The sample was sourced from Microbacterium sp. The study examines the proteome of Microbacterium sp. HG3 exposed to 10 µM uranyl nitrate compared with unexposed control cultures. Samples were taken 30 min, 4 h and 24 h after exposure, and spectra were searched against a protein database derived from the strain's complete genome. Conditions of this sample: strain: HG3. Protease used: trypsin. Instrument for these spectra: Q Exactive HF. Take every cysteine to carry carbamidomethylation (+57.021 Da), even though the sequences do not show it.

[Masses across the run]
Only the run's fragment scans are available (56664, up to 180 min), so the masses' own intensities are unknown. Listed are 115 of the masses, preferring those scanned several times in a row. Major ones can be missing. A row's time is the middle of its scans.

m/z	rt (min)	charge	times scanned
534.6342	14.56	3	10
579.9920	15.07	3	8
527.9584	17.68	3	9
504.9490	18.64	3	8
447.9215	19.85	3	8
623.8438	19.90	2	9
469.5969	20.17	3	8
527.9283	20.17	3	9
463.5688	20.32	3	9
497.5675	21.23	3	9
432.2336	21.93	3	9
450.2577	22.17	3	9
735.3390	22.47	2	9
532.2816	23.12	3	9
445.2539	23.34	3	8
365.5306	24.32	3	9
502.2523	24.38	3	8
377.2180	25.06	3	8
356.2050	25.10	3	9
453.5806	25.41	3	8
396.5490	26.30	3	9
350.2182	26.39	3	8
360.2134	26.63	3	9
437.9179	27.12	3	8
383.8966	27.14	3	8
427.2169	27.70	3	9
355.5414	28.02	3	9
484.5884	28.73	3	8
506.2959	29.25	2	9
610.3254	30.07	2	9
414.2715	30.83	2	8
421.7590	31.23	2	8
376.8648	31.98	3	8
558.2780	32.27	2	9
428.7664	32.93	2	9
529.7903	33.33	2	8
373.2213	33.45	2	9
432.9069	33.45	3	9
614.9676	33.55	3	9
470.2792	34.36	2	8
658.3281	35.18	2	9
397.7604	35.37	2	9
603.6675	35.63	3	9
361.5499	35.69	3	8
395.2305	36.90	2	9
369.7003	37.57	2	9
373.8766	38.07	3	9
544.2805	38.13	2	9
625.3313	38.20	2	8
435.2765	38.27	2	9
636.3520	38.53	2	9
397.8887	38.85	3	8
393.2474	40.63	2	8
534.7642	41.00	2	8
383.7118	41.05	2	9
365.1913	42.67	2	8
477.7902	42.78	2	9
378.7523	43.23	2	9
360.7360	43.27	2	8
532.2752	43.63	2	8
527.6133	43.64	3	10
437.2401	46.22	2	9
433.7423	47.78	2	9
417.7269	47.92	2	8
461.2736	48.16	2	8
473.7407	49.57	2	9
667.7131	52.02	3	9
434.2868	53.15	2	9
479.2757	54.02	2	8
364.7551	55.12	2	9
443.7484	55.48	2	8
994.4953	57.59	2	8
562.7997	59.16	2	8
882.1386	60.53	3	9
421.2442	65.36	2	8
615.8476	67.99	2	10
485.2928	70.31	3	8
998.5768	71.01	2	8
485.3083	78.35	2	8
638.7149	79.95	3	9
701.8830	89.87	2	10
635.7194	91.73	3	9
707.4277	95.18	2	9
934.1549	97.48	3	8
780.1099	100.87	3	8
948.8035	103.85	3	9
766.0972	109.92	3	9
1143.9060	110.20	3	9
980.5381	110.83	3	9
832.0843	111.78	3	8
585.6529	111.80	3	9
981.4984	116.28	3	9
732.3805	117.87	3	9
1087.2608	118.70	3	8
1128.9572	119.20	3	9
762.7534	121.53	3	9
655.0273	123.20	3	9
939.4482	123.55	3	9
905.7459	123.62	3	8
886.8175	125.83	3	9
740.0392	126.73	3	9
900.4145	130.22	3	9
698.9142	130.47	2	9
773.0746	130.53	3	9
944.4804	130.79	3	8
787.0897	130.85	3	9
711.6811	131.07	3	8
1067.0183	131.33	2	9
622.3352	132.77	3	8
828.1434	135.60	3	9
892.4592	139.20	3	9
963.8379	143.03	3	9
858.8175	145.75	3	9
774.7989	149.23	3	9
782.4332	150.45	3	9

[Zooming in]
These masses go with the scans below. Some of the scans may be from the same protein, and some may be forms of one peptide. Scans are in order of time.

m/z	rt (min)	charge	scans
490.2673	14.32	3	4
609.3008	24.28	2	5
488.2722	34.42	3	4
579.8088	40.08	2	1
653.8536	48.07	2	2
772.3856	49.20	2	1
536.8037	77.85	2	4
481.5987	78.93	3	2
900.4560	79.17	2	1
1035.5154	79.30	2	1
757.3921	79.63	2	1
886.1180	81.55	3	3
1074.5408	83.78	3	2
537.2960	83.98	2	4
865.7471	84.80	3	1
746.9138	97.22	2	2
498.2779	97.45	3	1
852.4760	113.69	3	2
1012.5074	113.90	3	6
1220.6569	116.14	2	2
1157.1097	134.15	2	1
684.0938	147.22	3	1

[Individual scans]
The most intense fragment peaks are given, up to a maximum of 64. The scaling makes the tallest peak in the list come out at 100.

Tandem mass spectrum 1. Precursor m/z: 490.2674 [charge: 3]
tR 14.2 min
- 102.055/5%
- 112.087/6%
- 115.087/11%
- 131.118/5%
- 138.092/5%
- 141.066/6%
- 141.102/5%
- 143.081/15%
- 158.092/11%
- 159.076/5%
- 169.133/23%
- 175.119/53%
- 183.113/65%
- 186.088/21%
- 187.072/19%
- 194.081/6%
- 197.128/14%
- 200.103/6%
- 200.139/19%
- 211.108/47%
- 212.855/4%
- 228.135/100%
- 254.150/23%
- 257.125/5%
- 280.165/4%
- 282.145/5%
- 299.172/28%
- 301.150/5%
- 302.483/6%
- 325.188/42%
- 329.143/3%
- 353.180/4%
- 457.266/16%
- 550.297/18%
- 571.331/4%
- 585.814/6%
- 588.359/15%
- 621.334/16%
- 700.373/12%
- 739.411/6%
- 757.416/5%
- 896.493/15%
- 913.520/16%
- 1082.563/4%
Candidate: LNAAGEPVEGTVRR (confidence 0.90)
Fragment matches:
102.055  immonium E
112.087  immonium R-NH3
115.087  internal AA-CO
141.066  internal GT-H2O
143.081  internal AA
158.092  y1-NH3+
159.076  internal GT
169.133  internal PV-CO
175.119  y1+
186.088  internal NA
187.072  internal GE
197.128  internal PV
200.103  internal AAG
200.139  a2+
211.108  b2-NH3+
228.135  b2+
257.125  internal NAA
282.145  b3-NH3+
299.172  b3+
353.180  b4-NH3+
457.266  y8++
550.297  y10++
571.331  y5-NH3+
585.814  y11++
588.359  y5+
621.334  y12++
700.373  y6-NH3+
896.493  y8-NH3+
913.520  y8+
1082.563  y10-NH3+

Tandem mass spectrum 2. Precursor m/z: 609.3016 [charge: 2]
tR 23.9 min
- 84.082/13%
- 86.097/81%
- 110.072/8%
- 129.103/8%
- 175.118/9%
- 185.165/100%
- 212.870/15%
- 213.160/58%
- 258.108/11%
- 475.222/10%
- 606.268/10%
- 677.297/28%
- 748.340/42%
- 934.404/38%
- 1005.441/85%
Candidate: LVAGEAAMDNAR (confidence 0.99)
Fragment matches:
86.097  immonium L/I
175.118  y1+
185.165  a2+
213.160  b2+
258.108  internal AGE
475.222  y4+
606.268  y5+
677.297  y6+
748.340  y7+
934.404  y9+
1005.441  y10+

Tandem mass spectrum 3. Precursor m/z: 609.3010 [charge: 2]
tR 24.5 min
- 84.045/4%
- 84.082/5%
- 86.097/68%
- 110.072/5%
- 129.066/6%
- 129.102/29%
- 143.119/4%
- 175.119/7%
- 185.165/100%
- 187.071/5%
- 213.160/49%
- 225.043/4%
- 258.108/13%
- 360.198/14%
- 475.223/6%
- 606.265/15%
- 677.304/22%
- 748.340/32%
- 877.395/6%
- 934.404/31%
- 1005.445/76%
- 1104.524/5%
The same precursor as scan 2. The peaks in common include that scan's b2+, y1+, y4+, y5+, y6+, y7+, y9+ and y10+.
Candidate: LVAGEAAMDNAR (confidence 0.99)
Fragment matches:
84.045  immonium E-H2O
86.097  immonium L/I
129.066  internal AG
175.119  y1+
185.165  a2+
187.071  internal GE
213.160  b2+
258.108  internal AGE
360.198  y3+
475.223  y4+
606.265  y5+
677.304  y6+
748.340  y7+
934.404  y9+
1005.445  y10+

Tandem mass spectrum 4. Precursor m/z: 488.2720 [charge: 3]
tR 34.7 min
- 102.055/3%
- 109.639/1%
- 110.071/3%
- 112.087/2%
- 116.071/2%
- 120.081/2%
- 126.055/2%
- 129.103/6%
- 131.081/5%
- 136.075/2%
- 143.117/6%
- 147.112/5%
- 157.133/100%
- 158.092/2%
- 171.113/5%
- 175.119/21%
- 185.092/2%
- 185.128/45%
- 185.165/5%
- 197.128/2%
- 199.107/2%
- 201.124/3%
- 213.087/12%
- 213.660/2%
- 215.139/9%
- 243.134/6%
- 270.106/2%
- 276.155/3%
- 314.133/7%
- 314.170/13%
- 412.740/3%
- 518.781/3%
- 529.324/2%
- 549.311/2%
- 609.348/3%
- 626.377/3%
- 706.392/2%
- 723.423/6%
Candidate: AIELPDTPPPTRR (confidence 0.99)
Fragment matches:
102.055  immonium E
112.087  immonium R-NH3
157.133  a2+
158.092  y1-NH3+
171.113  internal TP-CO
175.119  y1+
185.092  internal PD-CO
185.128  b2+
199.107  internal TP
213.087  internal PD
215.139  internal IE-CO
243.134  internal IE
314.133  internal PDT
314.170  b3+
412.740  y7++
518.781  y9++
529.324  y4+
549.311  internal PPPTR
609.348  y5-NH3+
626.377  y5+
706.392  y6-NH3+
723.423  y6+

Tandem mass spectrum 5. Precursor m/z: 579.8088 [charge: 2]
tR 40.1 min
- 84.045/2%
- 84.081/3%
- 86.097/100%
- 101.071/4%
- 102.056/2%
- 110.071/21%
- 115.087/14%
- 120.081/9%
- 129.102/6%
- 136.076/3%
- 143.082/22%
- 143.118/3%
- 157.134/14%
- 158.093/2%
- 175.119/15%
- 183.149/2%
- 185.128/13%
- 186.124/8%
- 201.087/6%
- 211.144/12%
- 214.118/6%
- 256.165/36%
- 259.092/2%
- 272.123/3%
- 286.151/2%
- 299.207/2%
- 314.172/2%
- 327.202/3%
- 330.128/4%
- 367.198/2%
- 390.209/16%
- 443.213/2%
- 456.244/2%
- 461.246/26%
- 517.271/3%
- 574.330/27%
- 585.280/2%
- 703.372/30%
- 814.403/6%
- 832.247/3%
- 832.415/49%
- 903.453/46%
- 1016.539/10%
Candidate: AALAEELASQR (confidence 0.99)
Fragment matches:
84.045  immonium E-H2O
86.097  immonium L/I
101.071  immonium Q
102.056  immonium E
115.087  a2+
143.082  b2+
157.134  internal AL-CO
158.093  y1-NH3+
175.119  y1+
185.128  internal AL
201.087  internal AE
256.165  b3+
259.092  internal EE
286.151  y2-NH3+
299.207  a4+
314.172  internal LAE
327.202  b4+
330.128  internal AEE
390.209  y3+
443.213  internal LAEE
456.244  b5+
461.246  y4+
574.330  y5+
703.372  y6+
814.403  y7-H2O+
832.415  y7+
903.453  y8+
1016.539  y9+

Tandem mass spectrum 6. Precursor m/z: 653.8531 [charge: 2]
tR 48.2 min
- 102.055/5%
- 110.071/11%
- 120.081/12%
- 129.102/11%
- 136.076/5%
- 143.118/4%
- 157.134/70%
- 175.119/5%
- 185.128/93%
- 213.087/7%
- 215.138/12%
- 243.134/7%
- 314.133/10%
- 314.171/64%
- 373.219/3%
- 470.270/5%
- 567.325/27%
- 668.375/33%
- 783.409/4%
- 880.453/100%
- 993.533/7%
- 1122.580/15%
Against scan 4, the neutral mass is about 156.10 Da lighter. Shared peaks include that scan's b2+, b3+ and y1+. Moved by the same mass: scan 4's y4+ to 373.219 (y3+ here), y5+ to 470.270 (y4+ here), y6+ to 567.325 (y5+ here).
Candidate: AIELPDTPPPTR (confidence 0.99)
Fragment matches:
102.055  immonium E
157.134  a2+
175.119  y1+
185.128  b2+
213.087  internal PD
215.138  internal IE-CO
243.134  internal IE
314.133  internal PDT
314.171  b3+
373.219  y3+
470.270  y4+
567.325  y5+
668.375  y6+
880.453  y8+
993.533  y9+
1122.580  y10+

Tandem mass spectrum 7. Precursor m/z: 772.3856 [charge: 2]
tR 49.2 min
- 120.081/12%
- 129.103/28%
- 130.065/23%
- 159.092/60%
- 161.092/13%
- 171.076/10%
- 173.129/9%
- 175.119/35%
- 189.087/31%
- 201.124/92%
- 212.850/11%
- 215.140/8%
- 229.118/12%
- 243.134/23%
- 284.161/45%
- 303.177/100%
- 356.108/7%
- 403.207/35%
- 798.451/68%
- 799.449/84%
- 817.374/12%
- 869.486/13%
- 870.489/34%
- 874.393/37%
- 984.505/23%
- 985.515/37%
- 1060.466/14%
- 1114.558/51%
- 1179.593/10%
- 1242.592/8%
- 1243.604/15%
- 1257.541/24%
Candidate: TSLEEDAPLAVDQR (confidence 0.99)
Fragment matches:
161.092  a2+
171.076  b2-H2O+
175.119  y1+
189.087  b2+
284.161  b3-H2O+
303.177  y2+
798.451  y7+
869.486  y8+
984.505  y9+
1242.592  y11+

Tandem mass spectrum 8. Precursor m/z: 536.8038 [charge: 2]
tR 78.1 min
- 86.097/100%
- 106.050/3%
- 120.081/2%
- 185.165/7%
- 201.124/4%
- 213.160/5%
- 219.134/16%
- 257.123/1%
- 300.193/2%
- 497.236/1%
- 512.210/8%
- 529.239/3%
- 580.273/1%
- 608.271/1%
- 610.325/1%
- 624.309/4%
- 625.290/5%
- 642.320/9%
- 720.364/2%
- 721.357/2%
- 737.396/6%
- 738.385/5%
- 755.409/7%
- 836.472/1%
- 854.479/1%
Candidate: QQTNGLLVLS (confidence 0.99)
Fragment matches:
86.097  immonium L/I
106.050  y1+
185.165  internal LV-CO
201.124  y2-H2O+
213.160  internal LV
219.134  y2+
257.123  b2+
300.193  y3-H2O+
512.210  b5-NH3+
529.239  b5+
624.309  b6-H2O+
625.290  b6-NH3+
642.320  b6+
737.396  b7-H2O+
738.385  b7-NH3+
755.409  b7+
836.472  b8-H2O+
854.479  b8+

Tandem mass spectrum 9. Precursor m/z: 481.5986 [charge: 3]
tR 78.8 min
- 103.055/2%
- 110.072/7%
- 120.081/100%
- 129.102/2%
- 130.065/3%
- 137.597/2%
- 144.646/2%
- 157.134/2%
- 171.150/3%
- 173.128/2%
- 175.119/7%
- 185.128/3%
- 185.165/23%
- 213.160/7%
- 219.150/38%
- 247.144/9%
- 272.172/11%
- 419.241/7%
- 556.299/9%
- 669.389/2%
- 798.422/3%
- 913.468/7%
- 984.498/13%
Candidate: FVVLADELHFPR (confidence 0.99)
Fragment matches:
110.072  immonium H
120.081  immonium F
157.134  internal LA-CO
175.119  y1+
185.128  internal LA
185.165  internal VL-CO
213.160  internal VL
219.150  a2+
247.144  b2+
272.172  y2+
419.241  y3+
556.299  y4+
669.389  y5+
798.422  y6+
984.498  y8+

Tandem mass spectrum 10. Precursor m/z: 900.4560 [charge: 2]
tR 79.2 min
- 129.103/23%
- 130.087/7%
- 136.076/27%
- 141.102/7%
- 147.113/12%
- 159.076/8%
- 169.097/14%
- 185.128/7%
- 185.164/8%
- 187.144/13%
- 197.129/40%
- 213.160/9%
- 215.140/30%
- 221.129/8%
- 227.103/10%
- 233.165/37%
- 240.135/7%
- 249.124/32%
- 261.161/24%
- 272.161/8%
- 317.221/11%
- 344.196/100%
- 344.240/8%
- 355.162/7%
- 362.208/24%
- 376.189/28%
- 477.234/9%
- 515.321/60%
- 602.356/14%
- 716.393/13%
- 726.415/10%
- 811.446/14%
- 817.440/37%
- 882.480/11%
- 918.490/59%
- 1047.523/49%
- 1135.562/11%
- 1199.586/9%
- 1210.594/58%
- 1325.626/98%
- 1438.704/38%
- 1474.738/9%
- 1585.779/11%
Candidate: LTFLDYETTNSPTGLK (confidence 0.99)
Fragment matches:
129.103  y1-H2O+
130.087  y1-NH3+
136.076  immonium Y
147.113  y1+
159.076  internal TG
187.144  a2+
197.129  b2-H2O+
215.140  b2+
221.129  internal TF-CO
233.165  internal FL-CO
249.124  internal TF
261.161  internal FL
272.161  internal TGL
317.221  y3+
344.196  b3-H2O+
362.208  b3+
376.189  internal FLD
477.234  internal TFLD
515.321  y5+
602.356  y6+
716.393  y7+
817.440  y8+
918.490  y9+
1047.523  y10+
1210.594  y11+
1325.626  y12+
1438.704  y13+
1585.779  y14+

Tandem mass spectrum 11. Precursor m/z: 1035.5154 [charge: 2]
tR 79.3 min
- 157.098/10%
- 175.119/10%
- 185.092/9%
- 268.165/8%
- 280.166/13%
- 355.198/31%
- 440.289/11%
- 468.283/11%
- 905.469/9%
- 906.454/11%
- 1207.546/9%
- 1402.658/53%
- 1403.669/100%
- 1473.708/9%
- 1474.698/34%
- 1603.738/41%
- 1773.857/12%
Candidate: SPLGIEAPVGEDGVMLSGGER (confidence 0.65); or SPLGLEAPVGEDGVMLSGGER (confidence 0.25)
Fragment matches under the best match:
157.098  a2+
175.119  y1+
185.092  b2+
268.165  internal PLG
280.166  b3-H2O+
355.198  b4+
440.289  a5+
468.283  b5+
1402.658  y14+
1473.708  y15+

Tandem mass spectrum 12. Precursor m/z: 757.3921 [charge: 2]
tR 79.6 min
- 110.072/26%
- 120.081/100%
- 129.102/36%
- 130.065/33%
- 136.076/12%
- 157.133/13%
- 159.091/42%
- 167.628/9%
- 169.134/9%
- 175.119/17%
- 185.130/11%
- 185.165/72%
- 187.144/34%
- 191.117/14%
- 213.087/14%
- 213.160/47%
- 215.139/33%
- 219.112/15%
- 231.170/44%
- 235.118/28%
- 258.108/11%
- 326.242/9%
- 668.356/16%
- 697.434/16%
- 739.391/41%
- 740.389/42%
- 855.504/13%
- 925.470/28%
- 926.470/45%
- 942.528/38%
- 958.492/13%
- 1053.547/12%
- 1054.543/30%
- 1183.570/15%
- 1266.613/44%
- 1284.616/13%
Candidate: FAQLHAAWQETLV (confidence 0.99)
Fragment matches:
110.072  immonium H
120.081  immonium F
159.091  immonium W
187.144  internal TL-CO
191.117  a2+
213.160  y2-H2O+
215.139  internal TL
219.112  b2+
231.170  y2+
258.108  internal QE
668.356  b6+
739.391  b7+
925.470  b8+
1053.547  b9+
1054.543  y9+
1266.613  b11-NH3+

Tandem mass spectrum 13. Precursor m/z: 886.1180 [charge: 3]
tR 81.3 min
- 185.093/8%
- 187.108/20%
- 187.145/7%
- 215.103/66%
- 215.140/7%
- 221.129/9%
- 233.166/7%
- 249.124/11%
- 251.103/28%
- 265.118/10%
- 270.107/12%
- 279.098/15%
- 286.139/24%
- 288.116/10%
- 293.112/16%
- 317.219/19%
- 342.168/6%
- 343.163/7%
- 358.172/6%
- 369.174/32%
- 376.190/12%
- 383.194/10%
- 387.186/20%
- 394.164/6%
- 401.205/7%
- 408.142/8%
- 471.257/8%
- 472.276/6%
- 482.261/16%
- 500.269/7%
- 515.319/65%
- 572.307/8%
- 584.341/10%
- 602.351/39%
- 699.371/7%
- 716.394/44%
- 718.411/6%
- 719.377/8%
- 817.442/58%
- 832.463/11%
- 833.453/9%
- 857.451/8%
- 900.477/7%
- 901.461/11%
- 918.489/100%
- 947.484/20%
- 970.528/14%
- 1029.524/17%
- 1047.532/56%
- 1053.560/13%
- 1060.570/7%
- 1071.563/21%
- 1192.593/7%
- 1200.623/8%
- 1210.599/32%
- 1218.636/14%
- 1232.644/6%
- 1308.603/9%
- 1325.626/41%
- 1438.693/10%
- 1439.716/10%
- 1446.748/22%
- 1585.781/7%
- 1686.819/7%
Compared with scan 10, this peptide measures about 856.43 Da heavier. Recurring here: that scan's y7+, y8+, y9+, y10+, y11+, y12+, y13+ and y14+. Shifted by that mass: that scan's b2+ to 1071.563 (b10+ here), b3+ to 1218.636 (b11+ here).
Candidate: VDATINDKLTFLDYETTNSPTGLK (confidence 0.99)
Fragment matches:
185.093  internal SP
187.108  a2+
187.145  internal TI-CO
215.103  b2+
215.140  internal TI
221.129  internal TF-CO
249.124  internal TF
251.103  internal DY-CO
265.118  internal YE-CO
279.098  internal DY
286.139  b3+
293.112  internal YE
317.219  y3+
343.163  internal IND
358.172  internal NDK
369.174  b4-H2O+
376.190  internal FLD
387.186  b4+
394.164  internal YET
401.205  internal DATI
408.142  internal DYE
471.257  internal INDK
472.276  a5+
482.261  b5-H2O+
500.269  b5+
515.319  y5+
584.341  y6-H2O+
602.351  y6+
699.371  y7-NH3+
716.394  y7+
817.442  y8+
900.477  y9-H2O+
901.461  y9-NH3+
918.489  y9+
970.528  b9+
1029.524  y10-H2O+
1047.532  y10+
1053.560  b10-H2O+
1071.563  b10+
1192.593  y11-H2O+
1200.623  b11-H2O+
1210.599  y11+
1218.636  b11+
1308.603  y12-NH3+
1325.626  y12+
1438.693  y13+
1446.748  b13+
1585.781  y14+
1686.819  y15+

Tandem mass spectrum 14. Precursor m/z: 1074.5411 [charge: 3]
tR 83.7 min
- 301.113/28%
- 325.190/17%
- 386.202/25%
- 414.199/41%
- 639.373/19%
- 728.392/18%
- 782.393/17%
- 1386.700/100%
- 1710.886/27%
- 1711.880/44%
Candidate: DGAGLVDDEPIIVTDPNLPPVALTEEHHEK with an M+1 precursor (confidence 0.55); or something unlisted (confidence 0.45)
Fragment matches:
301.113  b4+
386.202  a5+
414.199  b5+
639.373  internal PIIVTD
1386.700  y12+
1710.886  y15+
1711.880  y15+ isotope

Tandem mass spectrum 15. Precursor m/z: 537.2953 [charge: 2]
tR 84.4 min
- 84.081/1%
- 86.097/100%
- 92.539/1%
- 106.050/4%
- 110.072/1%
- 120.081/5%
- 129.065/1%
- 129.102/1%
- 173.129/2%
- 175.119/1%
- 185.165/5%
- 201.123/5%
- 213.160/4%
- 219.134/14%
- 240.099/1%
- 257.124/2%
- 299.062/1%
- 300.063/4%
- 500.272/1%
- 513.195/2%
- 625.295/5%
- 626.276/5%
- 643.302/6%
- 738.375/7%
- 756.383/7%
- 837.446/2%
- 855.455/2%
Relative to scan 8, the neutral mass is about 0.98 Da heavier. Recurring here: that scan's b2+, y1+ and y2+. Shifted by that mass: that scan's b6+ to 643.302, b7+ to 756.383, b8+ to 855.455.
Candidate: QQTN[+0.9840]GLLVLS (confidence 0.95)
Fragment matches:
86.097  immonium L/I
106.050  y1+
185.165  internal LV-CO
201.123  y2-H2O+
213.160  internal LV
219.134  y2+
240.099  b2-NH3+
257.124  b2+
513.195  b5-NH3+
625.295  b6-H2O+
626.276  b6-NH3+
643.302  b6+
738.375  b7-H2O+
756.383  b7+
837.446  b8-H2O+
855.455  b8+

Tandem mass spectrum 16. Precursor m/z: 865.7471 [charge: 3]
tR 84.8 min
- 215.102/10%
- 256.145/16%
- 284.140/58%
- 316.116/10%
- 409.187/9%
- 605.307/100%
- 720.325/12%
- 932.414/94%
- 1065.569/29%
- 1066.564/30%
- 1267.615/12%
Candidate: AAEHPIVGNGFSSPWIPDDPAFDR (confidence 0.60); or something unlisted (confidence 0.40)
Fragment matches:
256.145  internal PW-CO
284.140  internal PW
409.187  b4+
605.307  y5+
720.325  y6+
932.414  y8+
1267.615  b13+

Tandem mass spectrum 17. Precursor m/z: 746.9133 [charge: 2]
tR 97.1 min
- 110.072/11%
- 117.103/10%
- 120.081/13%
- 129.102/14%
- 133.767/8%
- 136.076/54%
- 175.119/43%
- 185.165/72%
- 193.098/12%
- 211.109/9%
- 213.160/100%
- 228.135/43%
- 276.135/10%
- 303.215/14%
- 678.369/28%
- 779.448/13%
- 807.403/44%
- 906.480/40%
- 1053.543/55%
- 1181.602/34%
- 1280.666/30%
Candidate: VIVQFVETMTGIR (confidence 0.99)
Fragment matches:
120.081  immonium F
175.119  y1+
185.165  a2+
213.160  b2+
228.135  internal VQ
276.135  internal QF
678.369  y6+
807.403  y7+
906.480  y8+
1053.543  y9+
1181.602  y10+
1280.666  y11+

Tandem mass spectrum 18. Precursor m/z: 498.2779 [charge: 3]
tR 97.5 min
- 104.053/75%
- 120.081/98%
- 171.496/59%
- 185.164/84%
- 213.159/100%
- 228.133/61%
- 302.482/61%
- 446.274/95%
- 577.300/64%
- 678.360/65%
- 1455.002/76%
Candidate: VIVQFVETMTGIR (confidence 0.90)
Fragment matches:
104.053  immonium M
120.081  immonium F
185.164  a2+
213.159  b2+
228.133  internal VQ
446.274  y4+
678.360  y6+

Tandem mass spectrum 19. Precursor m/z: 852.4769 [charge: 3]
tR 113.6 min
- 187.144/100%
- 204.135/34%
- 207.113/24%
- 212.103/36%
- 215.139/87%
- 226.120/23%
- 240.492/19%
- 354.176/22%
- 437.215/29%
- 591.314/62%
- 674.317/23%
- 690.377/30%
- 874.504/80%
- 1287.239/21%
Candidate: TILPNFSLDIPAGQTIALVGTTGAGK (confidence 0.60); or something unlisted (confidence 0.40)
Fragment matches:
187.144  a2+
204.135  y2+
212.103  internal PN
215.139  b2+
226.120  internal PAG
354.176  internal PAGQ
591.314  y7+
674.317  internal PNFSLD
690.377  y8+
874.504  y10+

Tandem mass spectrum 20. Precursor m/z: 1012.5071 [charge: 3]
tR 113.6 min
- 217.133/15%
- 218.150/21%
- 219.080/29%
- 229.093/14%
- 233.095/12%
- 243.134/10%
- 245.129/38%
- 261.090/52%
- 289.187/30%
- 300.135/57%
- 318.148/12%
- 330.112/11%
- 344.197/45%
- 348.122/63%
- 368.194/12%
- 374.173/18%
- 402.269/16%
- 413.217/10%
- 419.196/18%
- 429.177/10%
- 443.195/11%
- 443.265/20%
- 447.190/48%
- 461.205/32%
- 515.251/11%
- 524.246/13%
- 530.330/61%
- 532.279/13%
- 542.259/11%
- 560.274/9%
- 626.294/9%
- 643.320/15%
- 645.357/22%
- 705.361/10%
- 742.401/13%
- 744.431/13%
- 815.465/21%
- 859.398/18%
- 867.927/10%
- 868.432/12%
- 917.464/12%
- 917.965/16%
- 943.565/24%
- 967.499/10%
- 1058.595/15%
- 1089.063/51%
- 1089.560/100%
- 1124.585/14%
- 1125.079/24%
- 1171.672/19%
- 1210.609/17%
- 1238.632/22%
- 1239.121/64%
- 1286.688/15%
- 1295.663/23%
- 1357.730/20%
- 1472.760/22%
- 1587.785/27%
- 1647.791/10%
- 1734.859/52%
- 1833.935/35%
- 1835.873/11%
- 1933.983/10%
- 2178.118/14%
Candidate: VSMELGGNAPFVVFDDADLDKAVDGALAAK (confidence 0.99)
Fragment matches:
217.133  internal PF-CO
218.150  y2+
219.080  internal SM
229.093  internal GGN
233.095  internal ME-CO
243.134  internal EL
245.129  internal PF
261.090  internal ME
289.187  y3+
300.135  b3-H2O+
318.148  b3+
330.112  internal SME-H2O
344.197  internal PFV
348.122  internal SME
374.173  internal MEL
402.269  y4+
419.196  a4+
429.177  b4-H2O+
443.265  internal PFVV
447.190  b4+
461.205  internal SMEL
530.330  y6+
532.279  a5+
542.259  b5-H2O+
560.274  b5+
645.357  y7+
705.361  internal PFVVFD
744.431  y8+
815.465  y9+
859.398  b9+
867.927  y17++
868.432  y17++ isotope
917.464  y18++
917.965  y18++ isotope
943.565  y10+
1058.595  y11+
1089.063  y21++
1089.560  y21++ isotope
1124.585  y22++
1125.079  y22++ isotope
1171.672  y12+
1238.632  y25++
1286.688  y13+
1357.730  y14+
1472.760  y15+
1587.785  y16+
1734.859  y17+
1833.935  y18+

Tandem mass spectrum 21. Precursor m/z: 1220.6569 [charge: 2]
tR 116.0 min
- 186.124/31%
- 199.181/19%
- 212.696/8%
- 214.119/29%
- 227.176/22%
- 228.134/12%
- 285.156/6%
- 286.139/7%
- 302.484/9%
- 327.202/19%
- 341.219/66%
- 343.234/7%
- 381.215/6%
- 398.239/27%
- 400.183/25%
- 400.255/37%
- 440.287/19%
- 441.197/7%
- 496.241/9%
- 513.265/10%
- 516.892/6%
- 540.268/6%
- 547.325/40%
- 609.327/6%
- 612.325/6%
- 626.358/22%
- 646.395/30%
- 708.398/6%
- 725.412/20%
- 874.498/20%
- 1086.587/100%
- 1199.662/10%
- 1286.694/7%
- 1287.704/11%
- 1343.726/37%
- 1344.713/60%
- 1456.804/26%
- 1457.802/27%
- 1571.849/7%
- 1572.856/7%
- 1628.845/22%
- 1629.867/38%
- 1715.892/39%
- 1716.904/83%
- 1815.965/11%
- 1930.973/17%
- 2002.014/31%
Candidate: ILNVADVSGDLGSLPDVEVFGPVK (confidence 0.50); or ILNVADVSGDIGSLPDVEVFGPVK (confidence 0.50)
Fragment matches under the best match:
186.124  internal NV-CO
199.181  a2+
214.119  internal NV
227.176  b2+
228.134  internal LN
285.156  internal NVA
286.139  internal VAD
327.202  internal LNV
341.219  b3+
343.234  y3+
398.239  internal LNVA
400.183  internal NVAD
400.255  y4+
440.287  b4+
441.197  internal PDVE
540.268  internal PDVEV
547.325  y5+
609.327  b6-NH3+
626.358  b6+
646.395  y6+
708.398  b7-NH3+
725.412  b7+
874.498  y8+
1086.587  y10+
1199.662  y11+
1286.694  y12+
1287.704  y12+ isotope
1343.726  y13+
1456.804  y14+
1457.802  y14+ isotope
1571.849  y15+
1572.856  y15+ isotope
1628.845  y16+
1715.892  y17+

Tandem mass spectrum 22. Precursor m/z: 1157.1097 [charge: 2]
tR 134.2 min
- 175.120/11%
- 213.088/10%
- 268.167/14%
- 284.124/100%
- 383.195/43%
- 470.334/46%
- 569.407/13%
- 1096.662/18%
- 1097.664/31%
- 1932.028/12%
Candidate: DPAVWTAFDVDPLTTDVPLLK (confidence 0.90)
Fragment matches:
213.088  b2+
268.167  internal PAV
284.124  b3+
383.195  b4+
470.334  y4+
569.407  y5+
1096.662  y10+

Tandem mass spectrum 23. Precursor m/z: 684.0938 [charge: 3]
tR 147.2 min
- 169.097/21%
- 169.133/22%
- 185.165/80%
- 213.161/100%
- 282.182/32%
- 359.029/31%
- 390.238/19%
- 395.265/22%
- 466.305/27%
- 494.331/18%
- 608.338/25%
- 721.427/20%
Candidate: IVLPALIAPVTAGLIAFAATK (confidence 0.90)
Fragment matches:
169.097  internal PA
185.165  a2+
213.161  b2+
282.182  internal LPA
390.238  y4+
395.265  internal LPAL
466.305  internal PALIA
494.331  b5+
608.338  y6+
721.427  y7+

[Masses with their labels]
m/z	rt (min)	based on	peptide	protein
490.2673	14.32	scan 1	LNAAGEPVEGTVRR	-
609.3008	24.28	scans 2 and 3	LVAGEAAMDNAR	-
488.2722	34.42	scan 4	AIELPDTPPPTRR	Inorganic phosphate transporter (A0ACD4B1W1)
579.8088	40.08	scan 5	AALAEELASQR	-
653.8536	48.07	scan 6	AIELPDTPPPTR	Inorganic phosphate transporter (A0ACD4B1W1)
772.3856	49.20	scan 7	TSLEEDAPLAVDQR	-
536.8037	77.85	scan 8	QQTNGLLVLS	-
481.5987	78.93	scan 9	FVVLADELHFPR	-
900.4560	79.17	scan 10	LTFLDYETTNSPTGLK	Amino acid ABC transporter substrate-binding protein (A0AAD3ZYY4)
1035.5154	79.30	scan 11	SPLGIEAPVGEDGVMLSGGER (I or L uncertain)	-
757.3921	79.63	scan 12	FAQLHAAWQETLV	ABC transporter ATP-binding protein (A0AAJ5VCY7)
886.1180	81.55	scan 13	VDATINDKLTFLDYETTNSPTGLK	Amino acid ABC transporter substrate-binding protein (A0AAD3ZYY4)
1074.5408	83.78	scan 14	DGAGLVDDEPIIVTDPNLPPVALTEEHHEK with an M+1 precursor (uncertain)	-
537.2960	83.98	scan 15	QQTN[+0.9840]GLLVLS	-
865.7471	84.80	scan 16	AAEHPIVGNGFSSPWIPDDPAFDR (uncertain)	-
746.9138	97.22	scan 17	VIVQFVETMTGIR	ABC transporter ATP-binding protein (A0AAJ5VCY7)
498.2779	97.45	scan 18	VIVQFVETMTGIR	ABC transporter ATP-binding protein (A0AAJ5VCY7)
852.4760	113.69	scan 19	TILPNFSLDIPAGQTIALVGTTGAGK (uncertain)	ABC transporter ATP-binding protein (A0AAJ5VCY7), if the peptide is right
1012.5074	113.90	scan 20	VSMELGGNAPFVVFDDADLDKAVDGALAAK	-
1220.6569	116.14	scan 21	ILNVADVSGDLGSLPDVEVFGPVK (I or L uncertain)	-
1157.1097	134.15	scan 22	DPAVWTAFDVDPLTTDVPLLK	-
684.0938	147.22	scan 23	IVLPALIAPVTAGLIAFAATK	Inorganic phosphate transporter (A0ACD4B1W1)

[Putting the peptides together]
- Scans 4, 6 and 23: 3 peptides of Inorganic phosphate transporter (NMQ05_10505, A0ACD4B1W1, Microbacterium maritypicum). These scans cover residues 142-162 and 383-395 of its 459 residues.
- Scans 10 and 13: 2 peptides of Amino acid ABC transporter substrate-binding protein (F6W70_03280, A0AAD3ZYY4, Microbacterium maritypicum). These scans cover residues 197-220 of its 273 residues.
- Scans 12, 17 and 18: 2 peptides of ABC transporter ATP-binding protein (PWF71_04830, A0AAJ5VCY7, Microbacterium maritypicum). These scans cover residues 223-235 and 592-604 of its 604 residues. Scan 19 may belong here too.